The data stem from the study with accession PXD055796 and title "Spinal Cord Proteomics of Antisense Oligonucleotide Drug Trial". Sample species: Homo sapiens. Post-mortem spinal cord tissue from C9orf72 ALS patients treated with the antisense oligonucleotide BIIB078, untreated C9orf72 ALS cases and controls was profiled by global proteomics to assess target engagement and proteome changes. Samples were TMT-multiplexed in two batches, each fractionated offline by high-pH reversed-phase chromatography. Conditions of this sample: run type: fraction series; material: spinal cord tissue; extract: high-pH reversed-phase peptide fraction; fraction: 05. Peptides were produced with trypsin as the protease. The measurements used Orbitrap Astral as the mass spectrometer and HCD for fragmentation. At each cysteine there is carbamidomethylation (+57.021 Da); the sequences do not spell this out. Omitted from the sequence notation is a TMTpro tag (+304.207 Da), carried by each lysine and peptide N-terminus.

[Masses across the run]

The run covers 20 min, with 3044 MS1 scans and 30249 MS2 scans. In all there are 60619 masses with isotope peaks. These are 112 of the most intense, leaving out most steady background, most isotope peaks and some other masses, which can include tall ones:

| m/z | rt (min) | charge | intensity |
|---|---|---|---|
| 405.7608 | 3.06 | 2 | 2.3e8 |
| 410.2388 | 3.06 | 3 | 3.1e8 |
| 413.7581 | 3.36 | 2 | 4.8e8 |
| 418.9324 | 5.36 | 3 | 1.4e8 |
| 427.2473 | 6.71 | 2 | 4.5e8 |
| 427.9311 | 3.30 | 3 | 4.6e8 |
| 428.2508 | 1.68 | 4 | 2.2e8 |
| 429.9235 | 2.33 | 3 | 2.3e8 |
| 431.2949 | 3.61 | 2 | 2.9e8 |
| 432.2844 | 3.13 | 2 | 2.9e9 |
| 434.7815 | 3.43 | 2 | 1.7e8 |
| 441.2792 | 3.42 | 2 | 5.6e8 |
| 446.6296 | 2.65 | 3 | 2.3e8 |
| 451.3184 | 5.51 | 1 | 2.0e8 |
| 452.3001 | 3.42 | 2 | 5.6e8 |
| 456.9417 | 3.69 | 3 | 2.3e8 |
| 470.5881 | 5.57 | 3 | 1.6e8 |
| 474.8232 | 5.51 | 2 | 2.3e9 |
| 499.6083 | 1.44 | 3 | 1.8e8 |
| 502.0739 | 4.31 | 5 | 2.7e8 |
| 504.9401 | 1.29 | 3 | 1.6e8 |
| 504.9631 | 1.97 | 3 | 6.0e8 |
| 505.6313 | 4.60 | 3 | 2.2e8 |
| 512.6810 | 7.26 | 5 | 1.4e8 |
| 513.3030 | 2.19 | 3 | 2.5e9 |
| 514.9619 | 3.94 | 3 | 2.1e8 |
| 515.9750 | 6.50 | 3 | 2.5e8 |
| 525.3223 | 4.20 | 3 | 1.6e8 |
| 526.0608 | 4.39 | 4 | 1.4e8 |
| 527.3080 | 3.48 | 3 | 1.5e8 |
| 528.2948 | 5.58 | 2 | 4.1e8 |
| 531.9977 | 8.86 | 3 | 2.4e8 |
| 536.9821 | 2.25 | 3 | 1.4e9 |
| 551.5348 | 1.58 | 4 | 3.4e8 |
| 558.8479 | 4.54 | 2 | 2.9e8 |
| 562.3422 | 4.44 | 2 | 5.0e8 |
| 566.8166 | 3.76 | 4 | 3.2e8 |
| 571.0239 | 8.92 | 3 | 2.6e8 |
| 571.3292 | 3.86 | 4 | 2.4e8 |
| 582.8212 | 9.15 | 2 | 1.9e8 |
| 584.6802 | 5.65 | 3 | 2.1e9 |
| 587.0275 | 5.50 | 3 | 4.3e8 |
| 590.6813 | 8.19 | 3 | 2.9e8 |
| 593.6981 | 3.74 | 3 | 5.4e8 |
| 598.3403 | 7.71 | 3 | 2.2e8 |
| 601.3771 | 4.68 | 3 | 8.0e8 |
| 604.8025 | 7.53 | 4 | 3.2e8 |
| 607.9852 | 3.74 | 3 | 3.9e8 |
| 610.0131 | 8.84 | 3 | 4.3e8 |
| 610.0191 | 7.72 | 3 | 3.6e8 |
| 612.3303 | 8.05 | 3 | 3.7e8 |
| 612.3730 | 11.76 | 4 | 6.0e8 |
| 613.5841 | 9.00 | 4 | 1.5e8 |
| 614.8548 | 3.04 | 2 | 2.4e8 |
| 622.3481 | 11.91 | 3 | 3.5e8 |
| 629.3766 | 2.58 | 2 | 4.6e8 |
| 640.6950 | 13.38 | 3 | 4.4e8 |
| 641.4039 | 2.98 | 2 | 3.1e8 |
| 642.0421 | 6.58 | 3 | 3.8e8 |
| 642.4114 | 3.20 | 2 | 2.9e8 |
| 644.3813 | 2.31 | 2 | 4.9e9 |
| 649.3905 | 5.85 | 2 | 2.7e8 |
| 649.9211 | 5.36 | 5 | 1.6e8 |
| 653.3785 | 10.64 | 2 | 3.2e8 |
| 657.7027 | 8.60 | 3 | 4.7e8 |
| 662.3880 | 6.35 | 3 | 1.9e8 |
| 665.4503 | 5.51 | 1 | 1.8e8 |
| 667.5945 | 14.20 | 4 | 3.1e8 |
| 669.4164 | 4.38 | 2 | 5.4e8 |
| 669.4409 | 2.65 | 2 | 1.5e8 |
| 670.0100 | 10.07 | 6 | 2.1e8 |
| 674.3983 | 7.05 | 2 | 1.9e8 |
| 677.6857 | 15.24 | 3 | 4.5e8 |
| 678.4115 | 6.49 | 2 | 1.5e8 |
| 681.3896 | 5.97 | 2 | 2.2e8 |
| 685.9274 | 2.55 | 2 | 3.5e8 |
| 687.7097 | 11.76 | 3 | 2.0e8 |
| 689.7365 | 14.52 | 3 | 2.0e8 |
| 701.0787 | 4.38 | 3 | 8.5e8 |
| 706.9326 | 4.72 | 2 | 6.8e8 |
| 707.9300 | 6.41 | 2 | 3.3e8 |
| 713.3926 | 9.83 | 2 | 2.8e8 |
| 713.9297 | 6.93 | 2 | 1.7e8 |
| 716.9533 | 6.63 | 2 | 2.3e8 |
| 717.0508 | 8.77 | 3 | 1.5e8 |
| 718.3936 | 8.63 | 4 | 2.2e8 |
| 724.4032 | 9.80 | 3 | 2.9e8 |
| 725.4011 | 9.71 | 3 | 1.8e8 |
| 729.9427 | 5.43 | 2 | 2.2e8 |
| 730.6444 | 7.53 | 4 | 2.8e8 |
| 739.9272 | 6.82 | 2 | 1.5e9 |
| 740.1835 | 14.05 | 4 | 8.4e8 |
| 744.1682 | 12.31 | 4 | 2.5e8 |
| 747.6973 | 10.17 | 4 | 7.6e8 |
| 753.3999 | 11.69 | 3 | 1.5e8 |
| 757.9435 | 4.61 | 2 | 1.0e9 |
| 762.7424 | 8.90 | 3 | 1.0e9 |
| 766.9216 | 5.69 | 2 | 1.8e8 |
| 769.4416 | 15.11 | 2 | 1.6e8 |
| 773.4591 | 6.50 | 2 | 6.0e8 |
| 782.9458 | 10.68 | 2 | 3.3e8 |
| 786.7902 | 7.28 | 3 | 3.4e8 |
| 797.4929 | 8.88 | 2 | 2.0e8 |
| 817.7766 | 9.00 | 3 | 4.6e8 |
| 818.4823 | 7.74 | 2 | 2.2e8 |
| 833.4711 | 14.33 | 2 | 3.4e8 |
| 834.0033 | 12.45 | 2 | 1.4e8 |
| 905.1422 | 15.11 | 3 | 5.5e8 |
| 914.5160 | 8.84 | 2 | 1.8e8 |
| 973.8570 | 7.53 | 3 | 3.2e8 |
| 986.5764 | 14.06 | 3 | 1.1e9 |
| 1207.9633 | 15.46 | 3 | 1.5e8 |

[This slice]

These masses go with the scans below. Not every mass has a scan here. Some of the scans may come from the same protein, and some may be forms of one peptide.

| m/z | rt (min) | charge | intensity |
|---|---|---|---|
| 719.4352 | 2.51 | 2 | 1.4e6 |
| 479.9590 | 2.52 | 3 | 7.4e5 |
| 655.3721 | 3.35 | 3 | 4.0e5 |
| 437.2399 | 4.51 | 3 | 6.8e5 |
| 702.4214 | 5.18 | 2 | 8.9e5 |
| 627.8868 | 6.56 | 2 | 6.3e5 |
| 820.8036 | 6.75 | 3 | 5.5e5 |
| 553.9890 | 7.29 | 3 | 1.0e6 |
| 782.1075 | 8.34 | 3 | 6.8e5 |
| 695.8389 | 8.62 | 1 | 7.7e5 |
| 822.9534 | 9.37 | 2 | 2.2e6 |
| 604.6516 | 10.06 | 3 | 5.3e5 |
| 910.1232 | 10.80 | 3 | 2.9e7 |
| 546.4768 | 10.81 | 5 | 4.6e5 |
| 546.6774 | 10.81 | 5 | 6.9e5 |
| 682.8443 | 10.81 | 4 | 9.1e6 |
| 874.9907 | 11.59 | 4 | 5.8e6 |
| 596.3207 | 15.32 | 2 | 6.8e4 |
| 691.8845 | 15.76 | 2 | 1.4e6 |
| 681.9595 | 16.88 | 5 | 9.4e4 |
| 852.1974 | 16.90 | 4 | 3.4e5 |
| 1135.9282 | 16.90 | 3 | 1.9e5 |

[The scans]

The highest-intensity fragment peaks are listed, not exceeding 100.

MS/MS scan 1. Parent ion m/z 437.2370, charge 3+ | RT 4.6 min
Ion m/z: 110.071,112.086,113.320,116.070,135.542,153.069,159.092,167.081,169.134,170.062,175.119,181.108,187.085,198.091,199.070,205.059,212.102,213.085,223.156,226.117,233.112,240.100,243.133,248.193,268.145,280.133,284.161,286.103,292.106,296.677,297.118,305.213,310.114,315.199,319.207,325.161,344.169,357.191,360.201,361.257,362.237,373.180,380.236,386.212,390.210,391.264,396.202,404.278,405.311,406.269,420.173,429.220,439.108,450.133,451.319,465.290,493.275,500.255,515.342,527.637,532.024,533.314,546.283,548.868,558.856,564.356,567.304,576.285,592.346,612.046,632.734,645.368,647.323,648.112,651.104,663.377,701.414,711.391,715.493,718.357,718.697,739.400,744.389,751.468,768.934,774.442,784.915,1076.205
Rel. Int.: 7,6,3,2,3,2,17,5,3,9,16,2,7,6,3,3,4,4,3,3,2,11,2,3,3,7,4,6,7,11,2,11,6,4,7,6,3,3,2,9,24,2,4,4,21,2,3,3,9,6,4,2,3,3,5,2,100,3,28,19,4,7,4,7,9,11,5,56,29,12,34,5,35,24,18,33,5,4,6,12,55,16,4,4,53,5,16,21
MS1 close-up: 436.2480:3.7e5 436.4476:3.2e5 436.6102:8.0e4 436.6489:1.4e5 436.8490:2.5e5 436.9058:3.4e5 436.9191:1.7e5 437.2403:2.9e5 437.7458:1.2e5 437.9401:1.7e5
Proposed peptide: GMVAAWSQR
ID confidence: secure, 99%
Alternatives: none
Protein: Ribosyldihydronicotinamide dehydrogenase [quinone] (NQO2, P16083)
Peak identities: y1+ at 175.119 | y3+ at 390.210 | y4+ at 576.285 | y5+ at 647.323 | y6+ at 718.357 | b1+ at 362.237 | b2+ at 493.275 | b3+ at 592.346 | b4+ at 663.377 | y3-NH3+ at 373.180 | y4-NH3++ at 280.133 | b4-H2O+ at 645.368 | a2+ at 465.290 | a3+ at 564.356 | imm R-NH3 at 112.086 | imm W at 159.092 | intact tag at 305.213

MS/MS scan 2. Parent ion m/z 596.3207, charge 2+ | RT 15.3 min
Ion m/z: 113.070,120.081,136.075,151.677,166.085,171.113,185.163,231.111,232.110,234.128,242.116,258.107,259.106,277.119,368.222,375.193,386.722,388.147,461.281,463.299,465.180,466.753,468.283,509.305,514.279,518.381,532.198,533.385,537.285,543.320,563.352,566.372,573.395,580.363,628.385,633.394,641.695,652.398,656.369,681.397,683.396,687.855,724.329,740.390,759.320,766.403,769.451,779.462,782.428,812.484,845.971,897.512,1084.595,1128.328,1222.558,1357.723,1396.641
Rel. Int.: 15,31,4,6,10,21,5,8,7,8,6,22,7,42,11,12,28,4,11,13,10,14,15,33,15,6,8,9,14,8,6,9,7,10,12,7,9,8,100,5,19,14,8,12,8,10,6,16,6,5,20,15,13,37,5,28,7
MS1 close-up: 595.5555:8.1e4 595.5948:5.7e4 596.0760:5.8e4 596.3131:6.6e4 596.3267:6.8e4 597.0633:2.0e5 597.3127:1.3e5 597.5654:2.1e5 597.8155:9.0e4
Proposed peptide: FGFLQEF
ID confidence: probable, 95%
Alternatives: none
Protein: Contactin-2 (CNTN2, Q02246)
Peak identities: y1+ at 166.085 | b2+ at 509.305 | b3+ at 656.369 | b4+ at 769.451 | b5+ at 897.512 | y2-H2O+ at 277.119 | a3+ at 628.385 | imm F at 120.081

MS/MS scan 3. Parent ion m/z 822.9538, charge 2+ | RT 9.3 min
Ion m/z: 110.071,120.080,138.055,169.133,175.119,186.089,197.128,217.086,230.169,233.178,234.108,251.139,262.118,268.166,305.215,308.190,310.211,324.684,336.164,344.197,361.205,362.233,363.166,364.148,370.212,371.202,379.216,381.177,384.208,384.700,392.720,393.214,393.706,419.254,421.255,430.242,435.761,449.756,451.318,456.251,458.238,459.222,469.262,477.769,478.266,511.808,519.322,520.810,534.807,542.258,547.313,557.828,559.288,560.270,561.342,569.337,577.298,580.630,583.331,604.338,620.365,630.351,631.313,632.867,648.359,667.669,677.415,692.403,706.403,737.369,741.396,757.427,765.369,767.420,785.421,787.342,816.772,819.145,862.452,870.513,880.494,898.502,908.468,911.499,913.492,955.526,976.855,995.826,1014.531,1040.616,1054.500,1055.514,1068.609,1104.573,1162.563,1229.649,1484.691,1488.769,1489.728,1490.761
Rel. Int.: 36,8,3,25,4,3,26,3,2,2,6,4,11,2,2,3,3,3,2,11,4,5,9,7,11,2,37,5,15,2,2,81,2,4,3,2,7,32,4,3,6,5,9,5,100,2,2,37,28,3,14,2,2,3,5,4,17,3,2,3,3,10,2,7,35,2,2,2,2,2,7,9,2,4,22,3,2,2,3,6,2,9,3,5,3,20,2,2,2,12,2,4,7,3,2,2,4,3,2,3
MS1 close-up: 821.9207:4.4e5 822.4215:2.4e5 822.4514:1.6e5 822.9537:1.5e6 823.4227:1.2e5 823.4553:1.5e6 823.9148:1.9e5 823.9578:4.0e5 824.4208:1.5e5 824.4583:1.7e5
Proposed peptide: GGQTHLGLPVFNT
ID confidence: secure, 99%
Alternatives: none
Protein: Succinate--CoA ligase [ADP/GDP-forming] subunit alpha, mitochondrial (SUCLG1, P53597)
Peak identities: y2+ at 234.108 | y3+ at 381.177 | y5+ at 577.298 | b1+ at 362.233 | b2+ at 419.254 | b3+ at 547.313 | b4+ at 648.359 | b5+ at 785.421 | b6+ at 898.502 | b6++ at 449.756 | b7+ at 955.526 | b7++ at 478.266 | b8+ at 1068.609 | b8++ at 534.807 | b9++ at 583.331 | b10++ at 632.867 | b11++ at 706.403 | y3-H2O+ at 363.166 | y3-NH3+ at 364.148 | y5-H2O+ at 559.288 | y5-NH3+ at 560.270 | b4-H2O+ at 630.351 | b6-H2O+ at 880.494 | b7-H2O++ at 469.262 | a3+ at 519.322 | a4+ at 620.365 | a5+ at 757.427 | a6+ at 870.513 | a8+ at 1040.616 | PV-CO internal at 169.133 | PV internal at 197.128 | FN internal at 262.118 | GLP internal at 268.166 | LPV internal at 310.211 | PVF internal at 344.197 | HLGL internal at 421.255 | PVFN internal at 458.238 | imm H at 110.071 | imm F at 120.080 | intact tag at 305.215

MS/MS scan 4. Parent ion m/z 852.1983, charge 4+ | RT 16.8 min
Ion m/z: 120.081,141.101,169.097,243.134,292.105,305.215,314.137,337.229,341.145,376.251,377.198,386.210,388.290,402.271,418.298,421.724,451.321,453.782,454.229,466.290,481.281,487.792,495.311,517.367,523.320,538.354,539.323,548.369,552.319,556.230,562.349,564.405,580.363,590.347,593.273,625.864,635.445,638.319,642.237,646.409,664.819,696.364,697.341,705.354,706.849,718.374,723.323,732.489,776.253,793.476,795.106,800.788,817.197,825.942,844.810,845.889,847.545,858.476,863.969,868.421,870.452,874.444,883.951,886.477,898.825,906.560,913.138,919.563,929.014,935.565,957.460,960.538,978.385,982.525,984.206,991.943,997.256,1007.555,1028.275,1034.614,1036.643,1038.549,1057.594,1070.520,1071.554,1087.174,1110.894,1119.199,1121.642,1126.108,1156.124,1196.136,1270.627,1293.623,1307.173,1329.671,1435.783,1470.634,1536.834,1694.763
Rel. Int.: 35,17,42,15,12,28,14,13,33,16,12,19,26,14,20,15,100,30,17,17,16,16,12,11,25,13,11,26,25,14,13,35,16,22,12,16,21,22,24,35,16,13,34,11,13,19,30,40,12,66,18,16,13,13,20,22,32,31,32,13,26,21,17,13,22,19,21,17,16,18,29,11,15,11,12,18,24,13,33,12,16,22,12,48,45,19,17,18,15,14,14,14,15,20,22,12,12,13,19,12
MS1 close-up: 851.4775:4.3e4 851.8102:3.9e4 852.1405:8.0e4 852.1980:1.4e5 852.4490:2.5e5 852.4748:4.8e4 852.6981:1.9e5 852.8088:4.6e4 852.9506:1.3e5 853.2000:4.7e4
Proposed peptide: IVEFLQSFDEITAM(ox)TGDGVNDAPALK
ID confidence: probable, 90%
Alternatives: none
Protein: Sarcoplasmic/endoplasmic reticulum calcium ATPase 2 (ATP2A2, P16615)
Peak identities: y1+ at 451.321 | y2+ at 564.405 | y3+ at 635.445 | y4+ at 732.489 | y5++ at 402.271 | y22++ at 1307.173 | b1+ at 418.298 | b2+ at 517.367 | b3+ at 646.409 | b4+ at 793.476 | b5+ at 906.560 | b6+ at 1034.614 | b7+ at 1121.642 | imm F at 120.081 | intact tag at 305.215

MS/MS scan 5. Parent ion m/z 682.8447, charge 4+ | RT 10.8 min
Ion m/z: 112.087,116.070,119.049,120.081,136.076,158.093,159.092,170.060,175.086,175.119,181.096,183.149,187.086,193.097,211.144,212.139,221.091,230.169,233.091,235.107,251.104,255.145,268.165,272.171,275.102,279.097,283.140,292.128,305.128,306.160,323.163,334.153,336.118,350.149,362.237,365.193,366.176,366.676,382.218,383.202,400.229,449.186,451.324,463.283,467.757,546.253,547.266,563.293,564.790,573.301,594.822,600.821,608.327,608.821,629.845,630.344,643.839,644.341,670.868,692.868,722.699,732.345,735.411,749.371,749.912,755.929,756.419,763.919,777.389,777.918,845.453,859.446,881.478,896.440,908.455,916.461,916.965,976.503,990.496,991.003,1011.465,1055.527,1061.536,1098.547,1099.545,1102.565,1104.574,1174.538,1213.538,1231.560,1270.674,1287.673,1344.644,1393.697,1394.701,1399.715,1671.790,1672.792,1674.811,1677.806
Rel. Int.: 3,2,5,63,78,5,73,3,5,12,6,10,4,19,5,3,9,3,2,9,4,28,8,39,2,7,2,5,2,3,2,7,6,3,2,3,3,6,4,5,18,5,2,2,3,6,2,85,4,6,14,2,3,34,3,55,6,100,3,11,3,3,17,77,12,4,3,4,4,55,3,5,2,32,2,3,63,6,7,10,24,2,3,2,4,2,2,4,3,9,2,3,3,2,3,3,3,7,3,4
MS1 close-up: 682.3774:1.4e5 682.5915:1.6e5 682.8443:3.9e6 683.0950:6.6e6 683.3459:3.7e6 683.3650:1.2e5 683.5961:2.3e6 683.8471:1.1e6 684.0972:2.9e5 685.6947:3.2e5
Proposed peptide: GTWERPGGAAPLGYDFWYQPR
ID confidence: secure, 99%
Alternatives: none
Protein: Methanethiol oxidase (SELENBP1, Q13228)
Peak identities: y1+ at 175.119 | y2+ at 272.171 | y3+ at 400.229 | y4+ at 563.293 | y5+ at 749.371 | y6+ at 896.440 | y7+ at 1011.465 | y8+ at 1174.538 | y9+ at 1231.560 | y10+ at 1344.644 | b1+ at 362.237 | b2+ at 463.283 | b5++ at 467.757 | b8++ at 573.301 | b9++ at 608.821 | b10+ at 1287.673 | b10++ at 644.341 | b11++ at 692.868 | b13++ at 777.918 | b14++ at 859.446 | b15++ at 916.965 | b16++ at 990.496 | y1-NH3+ at 158.093 | y2-NH3+ at 255.145 | y3-H2O+ at 382.218 | y3-NH3+ at 383.202 | y5-NH3+ at 732.345 | y5-NH3++ at 366.676 | y9-H2O+ at 1213.538 | b8-NH3++ at 564.790 | b15-NH3++ at 908.455 | PL-CO internal at 183.149 | GY-CO internal at 193.097 | PL internal at 211.144 | GY internal at 221.091 | YD-CO internal at 251.104 | PLG internal at 268.165 | YD internal at 279.097 | PGGA internal at 283.140 | YQ internal at 292.128 | FW-CO internal at 306.160 | FW internal at 334.153 | GYD internal at 336.118 | WY internal at 350.149 | PLGYD internal at 546.253 | imm R-NH3 at 112.087 | imm F at 120.081 | imm Y at 136.076 | imm W at 159.092 | b16++ 13C at 991.003

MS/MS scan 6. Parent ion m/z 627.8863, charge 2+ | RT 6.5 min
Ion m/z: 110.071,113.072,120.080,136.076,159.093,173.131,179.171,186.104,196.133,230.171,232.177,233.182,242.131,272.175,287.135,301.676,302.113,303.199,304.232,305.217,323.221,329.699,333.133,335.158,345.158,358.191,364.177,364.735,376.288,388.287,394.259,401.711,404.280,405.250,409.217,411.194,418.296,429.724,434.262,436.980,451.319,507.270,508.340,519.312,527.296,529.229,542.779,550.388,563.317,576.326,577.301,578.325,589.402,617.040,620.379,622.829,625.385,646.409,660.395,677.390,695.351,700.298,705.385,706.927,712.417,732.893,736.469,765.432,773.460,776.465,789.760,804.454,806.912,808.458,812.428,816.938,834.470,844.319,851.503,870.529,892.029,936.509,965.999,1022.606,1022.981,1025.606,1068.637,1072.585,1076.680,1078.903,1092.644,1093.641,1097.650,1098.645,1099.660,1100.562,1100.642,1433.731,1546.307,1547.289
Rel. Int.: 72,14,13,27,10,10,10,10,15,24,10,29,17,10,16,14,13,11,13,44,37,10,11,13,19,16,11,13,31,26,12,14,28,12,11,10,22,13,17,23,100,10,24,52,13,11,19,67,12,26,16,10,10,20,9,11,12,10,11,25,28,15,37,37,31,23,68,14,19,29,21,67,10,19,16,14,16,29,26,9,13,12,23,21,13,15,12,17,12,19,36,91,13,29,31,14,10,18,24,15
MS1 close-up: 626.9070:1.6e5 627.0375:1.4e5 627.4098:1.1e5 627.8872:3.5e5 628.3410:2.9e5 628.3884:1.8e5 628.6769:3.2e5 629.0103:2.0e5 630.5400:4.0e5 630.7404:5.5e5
Proposed peptide: VQGASGK
ID confidence: outside chance, 35%
Alternatives: none
Protein: RNA-binding protein 25 (RBM25, P49756), if the peptide is right
Peak identities: y1+ at 451.319 | y2+ at 508.340 | y6+ at 851.503 | b1+ at 404.280 | b4+ at 660.395 | b6+ at 804.454 | y6-NH3+ at 834.470 | a1+ at 376.288

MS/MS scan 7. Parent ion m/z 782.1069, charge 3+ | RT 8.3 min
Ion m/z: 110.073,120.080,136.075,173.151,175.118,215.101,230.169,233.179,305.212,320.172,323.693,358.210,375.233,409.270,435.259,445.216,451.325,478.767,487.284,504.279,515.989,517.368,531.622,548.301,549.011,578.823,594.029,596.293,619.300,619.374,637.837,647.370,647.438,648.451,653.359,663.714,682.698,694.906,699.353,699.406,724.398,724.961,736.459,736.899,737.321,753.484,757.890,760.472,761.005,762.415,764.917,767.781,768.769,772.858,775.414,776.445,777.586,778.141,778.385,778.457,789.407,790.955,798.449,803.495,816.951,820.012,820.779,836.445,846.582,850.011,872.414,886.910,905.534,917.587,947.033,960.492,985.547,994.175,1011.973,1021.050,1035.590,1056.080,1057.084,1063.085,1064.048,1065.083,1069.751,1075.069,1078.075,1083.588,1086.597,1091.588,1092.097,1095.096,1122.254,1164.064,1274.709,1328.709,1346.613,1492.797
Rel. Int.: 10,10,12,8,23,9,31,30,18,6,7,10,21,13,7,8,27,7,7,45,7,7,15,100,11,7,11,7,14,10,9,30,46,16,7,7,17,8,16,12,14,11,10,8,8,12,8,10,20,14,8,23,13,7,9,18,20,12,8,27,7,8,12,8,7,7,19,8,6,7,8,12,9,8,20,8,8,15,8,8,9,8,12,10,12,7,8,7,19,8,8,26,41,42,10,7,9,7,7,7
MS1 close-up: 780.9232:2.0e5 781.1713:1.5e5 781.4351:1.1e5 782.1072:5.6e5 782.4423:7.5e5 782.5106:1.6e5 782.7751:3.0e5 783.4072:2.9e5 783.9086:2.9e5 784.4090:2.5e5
Proposed peptide: SFNGSLKNVAVDELSR
ID confidence: probable, 90%
Alternatives: none
Protein: Ribosyldihydronicotinamide dehydrogenase [quinone] (NQO2, P16083)
Peak identities: y1+ at 175.118 | y3+ at 375.233 | y4+ at 504.279 | y5+ at 619.300 | y7+ at 789.407 | b3+ at 653.359 | b9++ at 778.457 | b13++ at 985.547 | y3-NH3+ at 358.210 | precursor-NH3+++ at 776.445 | imm F at 120.080 | intact tag at 305.212

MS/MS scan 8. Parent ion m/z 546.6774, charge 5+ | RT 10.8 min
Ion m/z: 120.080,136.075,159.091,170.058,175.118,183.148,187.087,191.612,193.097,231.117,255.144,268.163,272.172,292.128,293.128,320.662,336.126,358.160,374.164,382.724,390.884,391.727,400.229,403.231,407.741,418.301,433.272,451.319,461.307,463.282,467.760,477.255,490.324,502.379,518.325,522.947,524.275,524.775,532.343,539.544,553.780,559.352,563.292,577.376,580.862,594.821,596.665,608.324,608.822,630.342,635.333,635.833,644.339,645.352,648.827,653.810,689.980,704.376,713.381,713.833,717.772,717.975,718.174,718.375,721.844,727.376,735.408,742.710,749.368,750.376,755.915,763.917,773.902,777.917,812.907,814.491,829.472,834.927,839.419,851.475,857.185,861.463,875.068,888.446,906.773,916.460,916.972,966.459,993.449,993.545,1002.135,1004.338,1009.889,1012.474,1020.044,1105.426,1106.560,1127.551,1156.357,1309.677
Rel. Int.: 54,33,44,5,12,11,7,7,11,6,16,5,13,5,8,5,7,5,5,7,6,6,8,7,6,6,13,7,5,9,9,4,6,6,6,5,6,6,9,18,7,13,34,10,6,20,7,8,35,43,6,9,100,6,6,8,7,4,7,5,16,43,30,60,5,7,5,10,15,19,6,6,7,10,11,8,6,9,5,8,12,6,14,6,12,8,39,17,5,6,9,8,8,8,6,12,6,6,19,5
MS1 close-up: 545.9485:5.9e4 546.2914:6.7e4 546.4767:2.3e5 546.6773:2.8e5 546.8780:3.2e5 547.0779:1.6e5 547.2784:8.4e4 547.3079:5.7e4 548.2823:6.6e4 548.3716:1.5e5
Proposed peptide: GTWERPGGAAPLGYDFWYQPR picked at isotope +1
ID confidence: secure, 99%
Alternatives: none
Protein: Methanethiol oxidase (SELENBP1, Q13228)
Peak identities: y1+ at 175.118 | y2+ at 272.172 | y3+ at 400.229 | y4+ at 563.292 | y5+ at 749.368 | b2+ at 463.282 | b5++ at 467.760 | b9++ at 608.822 | b10++ at 644.339 | b13++ at 777.917 | b15++ at 916.972 | y2-NH3+ at 255.144 | y7-H2O+ at 993.449 | b10-H2O++ at 635.333 | b10-NH3++ at 635.833 | PLG internal at 268.163 | imm F at 120.080 | imm Y at 136.075 | imm W at 159.091 | y5+ 13C at 750.376

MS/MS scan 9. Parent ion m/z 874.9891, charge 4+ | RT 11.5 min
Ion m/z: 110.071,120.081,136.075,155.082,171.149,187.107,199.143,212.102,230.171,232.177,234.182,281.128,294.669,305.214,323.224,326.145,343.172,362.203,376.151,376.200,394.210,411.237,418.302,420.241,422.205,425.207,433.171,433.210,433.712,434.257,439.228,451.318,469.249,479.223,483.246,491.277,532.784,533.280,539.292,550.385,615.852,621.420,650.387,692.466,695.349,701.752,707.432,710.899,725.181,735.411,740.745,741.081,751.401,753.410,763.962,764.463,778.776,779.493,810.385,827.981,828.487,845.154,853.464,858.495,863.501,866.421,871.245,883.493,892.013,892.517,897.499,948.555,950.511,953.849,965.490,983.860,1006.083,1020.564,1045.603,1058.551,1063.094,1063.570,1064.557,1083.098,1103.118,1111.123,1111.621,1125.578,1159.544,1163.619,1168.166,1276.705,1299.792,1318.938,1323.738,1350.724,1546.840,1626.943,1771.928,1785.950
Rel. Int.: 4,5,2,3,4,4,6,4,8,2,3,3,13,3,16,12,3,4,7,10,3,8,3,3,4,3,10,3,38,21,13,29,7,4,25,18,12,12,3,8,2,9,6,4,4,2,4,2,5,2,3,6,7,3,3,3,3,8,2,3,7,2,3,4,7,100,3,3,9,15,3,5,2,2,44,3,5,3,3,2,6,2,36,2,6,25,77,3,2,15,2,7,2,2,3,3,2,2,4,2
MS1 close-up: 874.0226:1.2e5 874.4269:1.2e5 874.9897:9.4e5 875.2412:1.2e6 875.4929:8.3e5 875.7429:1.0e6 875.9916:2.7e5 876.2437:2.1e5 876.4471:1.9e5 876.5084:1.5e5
Proposed peptide: MDTDVVVLTTGVLVLITM(ox)LPMIPQ(deam)SGK
ID confidence: outside chance, 35%
Alternatives: none
Protein: Hamartin (TSC1, Q92574), if the peptide is right
Peak identities: y1+ at 451.318 | y5++ at 411.237 | b5+ at 866.421 | b6+ at 965.490 | b7+ at 1064.557 | intact tag at 305.214

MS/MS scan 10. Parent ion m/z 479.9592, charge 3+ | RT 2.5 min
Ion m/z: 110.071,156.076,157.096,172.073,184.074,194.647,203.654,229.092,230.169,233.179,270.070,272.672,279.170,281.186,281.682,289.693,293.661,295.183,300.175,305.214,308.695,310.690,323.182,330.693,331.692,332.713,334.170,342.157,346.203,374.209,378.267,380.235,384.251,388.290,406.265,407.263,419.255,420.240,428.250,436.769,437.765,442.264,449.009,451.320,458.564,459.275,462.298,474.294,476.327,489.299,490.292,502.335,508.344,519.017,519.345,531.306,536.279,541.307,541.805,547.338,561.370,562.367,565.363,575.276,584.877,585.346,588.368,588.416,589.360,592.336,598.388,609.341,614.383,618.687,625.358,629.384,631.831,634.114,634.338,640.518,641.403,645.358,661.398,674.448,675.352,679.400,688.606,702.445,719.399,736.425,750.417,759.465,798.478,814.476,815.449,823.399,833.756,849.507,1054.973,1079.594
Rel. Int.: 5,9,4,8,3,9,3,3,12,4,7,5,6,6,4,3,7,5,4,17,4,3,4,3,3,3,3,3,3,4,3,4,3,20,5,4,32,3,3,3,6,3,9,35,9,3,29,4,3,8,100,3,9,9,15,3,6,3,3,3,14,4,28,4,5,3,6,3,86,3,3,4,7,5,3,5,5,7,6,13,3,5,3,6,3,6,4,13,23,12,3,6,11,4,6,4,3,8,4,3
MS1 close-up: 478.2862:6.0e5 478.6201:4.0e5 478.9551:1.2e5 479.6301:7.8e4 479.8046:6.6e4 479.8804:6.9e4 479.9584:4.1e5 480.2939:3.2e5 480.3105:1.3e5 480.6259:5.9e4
Proposed peptide: NAVIGNNK
ID confidence: secure, 99%
Alternatives: none
Protein: Armadillo repeat-containing protein 8 (ARMC8, Q8IUR7)
Peak identities: y1+ at 451.320 | y2+ at 565.363 | y3+ at 679.400 | y4+ at 736.425 | y5+ at 849.507 | b1+ at 419.255 | b2+ at 490.292 | b3+ at 589.360 | b4+ at 702.445 | b5+ at 759.465 | y3-NH3++ at 331.692 | y4-NH3+ at 719.399 | a2+ at 462.298 | a3+ at 561.370 | a4+ at 674.448 | GN internal at 172.073 | NN internal at 229.092 | intact tag at 305.214

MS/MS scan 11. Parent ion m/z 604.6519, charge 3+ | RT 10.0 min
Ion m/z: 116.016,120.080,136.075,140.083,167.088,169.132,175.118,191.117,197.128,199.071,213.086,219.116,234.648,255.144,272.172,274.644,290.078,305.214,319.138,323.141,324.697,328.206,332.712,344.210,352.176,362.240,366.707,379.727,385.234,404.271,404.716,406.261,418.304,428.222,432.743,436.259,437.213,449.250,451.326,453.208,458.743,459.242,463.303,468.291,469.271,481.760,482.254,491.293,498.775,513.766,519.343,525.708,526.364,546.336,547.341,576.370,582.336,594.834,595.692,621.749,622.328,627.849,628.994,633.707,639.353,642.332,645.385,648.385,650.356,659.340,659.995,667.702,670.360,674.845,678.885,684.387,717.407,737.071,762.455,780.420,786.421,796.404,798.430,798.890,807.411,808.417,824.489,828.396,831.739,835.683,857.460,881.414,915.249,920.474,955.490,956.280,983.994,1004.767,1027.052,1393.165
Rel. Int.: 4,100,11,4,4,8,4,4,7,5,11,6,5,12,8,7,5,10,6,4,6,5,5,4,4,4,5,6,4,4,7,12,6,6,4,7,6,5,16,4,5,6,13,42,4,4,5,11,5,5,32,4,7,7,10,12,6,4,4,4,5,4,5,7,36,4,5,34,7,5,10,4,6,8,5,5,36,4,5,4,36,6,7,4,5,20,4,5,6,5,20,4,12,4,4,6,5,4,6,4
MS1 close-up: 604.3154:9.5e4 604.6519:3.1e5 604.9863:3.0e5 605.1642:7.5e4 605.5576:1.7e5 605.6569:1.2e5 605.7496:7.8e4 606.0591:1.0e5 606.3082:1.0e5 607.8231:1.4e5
Proposed peptide: TLECFAFGNPVPR
ID confidence: secure, 99%
Alternatives: none
Protein: Contactin-2 (CNTN2, Q02246)
Peak identities: y1+ at 175.118 | y2+ at 272.172 | y4+ at 468.291 | y4++ at 234.648 | y5+ at 582.336 | y6+ at 639.353 | y7+ at 786.421 | y8+ at 857.460 | b1+ at 406.261 | b2+ at 519.343 | b3+ at 648.385 | b4+ at 808.417 | b5+ at 955.490 | y2-NH3+ at 255.144 | y6-NH3+ at 622.328 | a4+ at 780.420 | PV-CO internal at 169.132 | PV internal at 197.128 | EC internal at 290.078 | FGN internal at 319.138 | imm F at 120.080 | intact tag at 305.214

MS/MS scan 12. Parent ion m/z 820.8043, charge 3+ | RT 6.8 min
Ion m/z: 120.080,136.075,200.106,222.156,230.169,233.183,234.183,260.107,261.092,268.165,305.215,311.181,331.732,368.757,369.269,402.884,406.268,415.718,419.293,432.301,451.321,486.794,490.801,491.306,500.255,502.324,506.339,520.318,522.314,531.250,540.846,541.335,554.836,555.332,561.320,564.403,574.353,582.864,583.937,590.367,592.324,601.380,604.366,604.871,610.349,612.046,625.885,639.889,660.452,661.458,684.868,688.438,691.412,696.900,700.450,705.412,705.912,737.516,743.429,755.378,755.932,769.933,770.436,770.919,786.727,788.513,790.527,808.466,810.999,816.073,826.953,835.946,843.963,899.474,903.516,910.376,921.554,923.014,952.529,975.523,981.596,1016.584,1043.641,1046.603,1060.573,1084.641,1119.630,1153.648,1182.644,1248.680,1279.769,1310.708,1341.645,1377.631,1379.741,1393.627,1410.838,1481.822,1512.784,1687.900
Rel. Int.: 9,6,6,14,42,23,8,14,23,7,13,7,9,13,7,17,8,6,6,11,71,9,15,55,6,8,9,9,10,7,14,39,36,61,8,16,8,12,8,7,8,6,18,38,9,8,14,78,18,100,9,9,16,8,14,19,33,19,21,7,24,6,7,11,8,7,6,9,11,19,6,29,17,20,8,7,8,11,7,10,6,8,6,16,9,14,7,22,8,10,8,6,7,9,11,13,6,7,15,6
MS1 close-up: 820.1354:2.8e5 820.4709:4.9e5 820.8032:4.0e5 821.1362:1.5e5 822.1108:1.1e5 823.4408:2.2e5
Proposed peptide: unassigned

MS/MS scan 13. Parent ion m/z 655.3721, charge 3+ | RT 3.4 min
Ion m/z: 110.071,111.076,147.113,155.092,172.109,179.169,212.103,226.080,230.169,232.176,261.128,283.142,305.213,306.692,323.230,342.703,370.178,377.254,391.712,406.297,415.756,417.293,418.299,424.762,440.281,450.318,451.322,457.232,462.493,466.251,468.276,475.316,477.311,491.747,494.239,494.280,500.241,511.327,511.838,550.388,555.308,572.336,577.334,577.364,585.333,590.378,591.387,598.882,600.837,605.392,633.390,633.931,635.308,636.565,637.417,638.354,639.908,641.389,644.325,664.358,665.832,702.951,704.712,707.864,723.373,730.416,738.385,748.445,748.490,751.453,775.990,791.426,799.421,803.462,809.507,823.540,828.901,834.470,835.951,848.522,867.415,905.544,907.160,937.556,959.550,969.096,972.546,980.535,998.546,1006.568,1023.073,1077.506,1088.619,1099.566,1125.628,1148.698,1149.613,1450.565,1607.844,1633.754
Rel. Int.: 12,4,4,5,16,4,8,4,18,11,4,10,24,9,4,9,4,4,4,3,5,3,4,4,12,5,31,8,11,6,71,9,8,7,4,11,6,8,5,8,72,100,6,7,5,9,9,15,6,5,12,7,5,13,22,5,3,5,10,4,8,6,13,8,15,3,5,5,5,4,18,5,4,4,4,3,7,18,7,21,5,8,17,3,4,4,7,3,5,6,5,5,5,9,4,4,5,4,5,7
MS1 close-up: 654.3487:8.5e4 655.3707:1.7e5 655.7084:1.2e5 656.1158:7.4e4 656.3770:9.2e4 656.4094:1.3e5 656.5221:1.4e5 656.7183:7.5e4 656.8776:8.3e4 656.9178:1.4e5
Proposed peptide: LGASNSPGQPNSVK
ID confidence: secure, 99%
Alternatives: none
Protein: RNA-binding protein 25 (RBM25, P49756)
Peak identities: y1+ at 451.322 | y2+ at 550.388 | y3+ at 637.417 | y4+ at 751.453 | y5+ at 848.522 | y5++ at 424.762 | b1+ at 418.299 | b2+ at 475.316 | b4+ at 633.390 | b6+ at 834.470 | y5-H2O++ at 415.756 | y6-NH3+ at 959.550 | y9-NH3++ at 600.837 | b5-NH3+ at 730.416 | b9-NH3+ at 1099.566 | a4+ at 605.392 | intact tag at 305.213

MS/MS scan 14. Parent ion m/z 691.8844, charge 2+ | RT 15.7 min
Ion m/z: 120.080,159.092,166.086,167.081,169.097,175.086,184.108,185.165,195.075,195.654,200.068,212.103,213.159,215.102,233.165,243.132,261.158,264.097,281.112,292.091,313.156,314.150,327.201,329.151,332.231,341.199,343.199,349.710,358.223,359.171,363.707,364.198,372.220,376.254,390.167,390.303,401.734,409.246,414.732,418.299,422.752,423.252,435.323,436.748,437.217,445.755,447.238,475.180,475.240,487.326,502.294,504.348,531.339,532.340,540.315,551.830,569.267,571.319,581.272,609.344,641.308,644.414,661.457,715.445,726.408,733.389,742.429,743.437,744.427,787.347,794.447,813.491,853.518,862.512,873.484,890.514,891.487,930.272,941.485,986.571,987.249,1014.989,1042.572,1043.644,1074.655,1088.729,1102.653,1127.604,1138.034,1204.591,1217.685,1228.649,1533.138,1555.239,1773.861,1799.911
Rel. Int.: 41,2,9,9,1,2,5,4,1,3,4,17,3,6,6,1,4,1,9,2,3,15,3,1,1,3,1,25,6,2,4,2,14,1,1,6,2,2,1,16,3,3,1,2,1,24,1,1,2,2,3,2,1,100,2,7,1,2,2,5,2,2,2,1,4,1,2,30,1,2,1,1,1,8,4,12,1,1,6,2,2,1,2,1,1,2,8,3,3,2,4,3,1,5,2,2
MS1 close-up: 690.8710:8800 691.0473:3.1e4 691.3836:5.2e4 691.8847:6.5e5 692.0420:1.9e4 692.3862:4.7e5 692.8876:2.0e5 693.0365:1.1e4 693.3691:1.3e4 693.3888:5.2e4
Proposed peptide: LNPNFLVDF
ID confidence: secure, 99%
Alternatives: none
Protein: Methanethiol oxidase (SELENBP1, Q13228)
Peak identities: y1+ at 166.086 | y2+ at 281.112 | b1+ at 418.299 | b2+ at 532.340 | b4+ at 743.437 | b5+ at 890.514 | b7+ at 1102.653 | b8+ at 1217.685 | b4-NH3+ at 726.408 | b5-NH3+ at 873.484 | b6-NH3+ at 986.571 | a1+ at 390.303 | a2+ at 504.348 | a4+ at 715.445 | a5+ at 862.512 | NP-CO internal at 184.108 | LV-CO internal at 185.165 | NP internal at 212.103 | LV internal at 213.159 | VD internal at 215.102 | FL-CO internal at 233.165 | FL internal at 261.158 | PNF internal at 359.171 | imm F at 120.080

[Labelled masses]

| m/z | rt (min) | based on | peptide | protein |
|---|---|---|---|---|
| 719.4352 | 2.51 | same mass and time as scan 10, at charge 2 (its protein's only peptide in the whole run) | NAVIGNNK | ARMC8 (rests on one peptide) |
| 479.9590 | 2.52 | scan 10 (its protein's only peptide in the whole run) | NAVIGNNK | ARMC8 (rests on one peptide) |
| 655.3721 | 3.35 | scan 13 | LGASNSPGQPNSVK | RBM25 |
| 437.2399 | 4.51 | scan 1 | GMVAAWSQR | NQO2 |
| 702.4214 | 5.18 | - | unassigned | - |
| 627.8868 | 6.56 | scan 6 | VQGASGK (only a guess) | RBM25, if the peptide is right |
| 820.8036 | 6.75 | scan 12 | unassigned | - |
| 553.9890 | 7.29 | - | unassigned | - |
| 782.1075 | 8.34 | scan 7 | SFNGSLKNVAVDELSR | NQO2 |
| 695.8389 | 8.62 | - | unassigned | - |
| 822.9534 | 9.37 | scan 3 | GGQTHLGLPVFNT | SUCLG1 |
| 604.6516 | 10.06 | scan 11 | TLECFAFGNPVPR | CNTN2 |
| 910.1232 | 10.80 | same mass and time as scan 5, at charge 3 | GTWERPGGAAPLGYDFWYQPR | SELENBP1 |
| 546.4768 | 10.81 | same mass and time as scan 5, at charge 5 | GTWERPGGAAPLGYDFWYQPR | SELENBP1 |
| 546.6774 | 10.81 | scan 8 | GTWERPGGAAPLGYDFWYQPR picked at isotope +1 | SELENBP1 |
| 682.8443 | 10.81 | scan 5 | GTWERPGGAAPLGYDFWYQPR | SELENBP1 |
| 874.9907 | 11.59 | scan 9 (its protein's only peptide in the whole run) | MDTDVVVLTTGVLVLITM(ox)LPMIPQ(deam)SGK (only a guess) | TSC1, if the peptide is right (rests on one peptide) |
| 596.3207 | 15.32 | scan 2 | FGFLQEF | CNTN2 |
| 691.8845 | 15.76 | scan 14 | LNPNFLVDF | SELENBP1 |
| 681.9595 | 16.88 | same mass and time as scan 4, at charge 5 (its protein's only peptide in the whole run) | IVEFLQSFDEITAM(ox)TGDGVNDAPALK | ATP2A2 (rests on one peptide) |
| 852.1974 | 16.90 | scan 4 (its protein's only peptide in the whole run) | IVEFLQSFDEITAM(ox)TGDGVNDAPALK | ATP2A2 (rests on one peptide) |
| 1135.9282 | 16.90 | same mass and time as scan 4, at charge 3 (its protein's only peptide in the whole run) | IVEFLQSFDEITAM(ox)TGDGVNDAPALK | ATP2A2 (rests on one peptide) |

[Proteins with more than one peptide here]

- Scans 1 and 7: 2 peptides of Ribosyldihydronicotinamide dehydrogenase [quinone] (NQO2, P16083). These scans cover residues 17-32 and 203-211 of its 231 residues.
- Scans 2 and 11: 2 peptides of Contactin-2 (CNTN2, Q02246). These scans cover residues 129-135 and 258-270 of its 1040 residues.
- Scans 5, 8 and 14: 2 peptides of Methanethiol oxidase (SELENBP1, Q13228). These scans cover residues 175-195 and 438-446 of its 472 residues.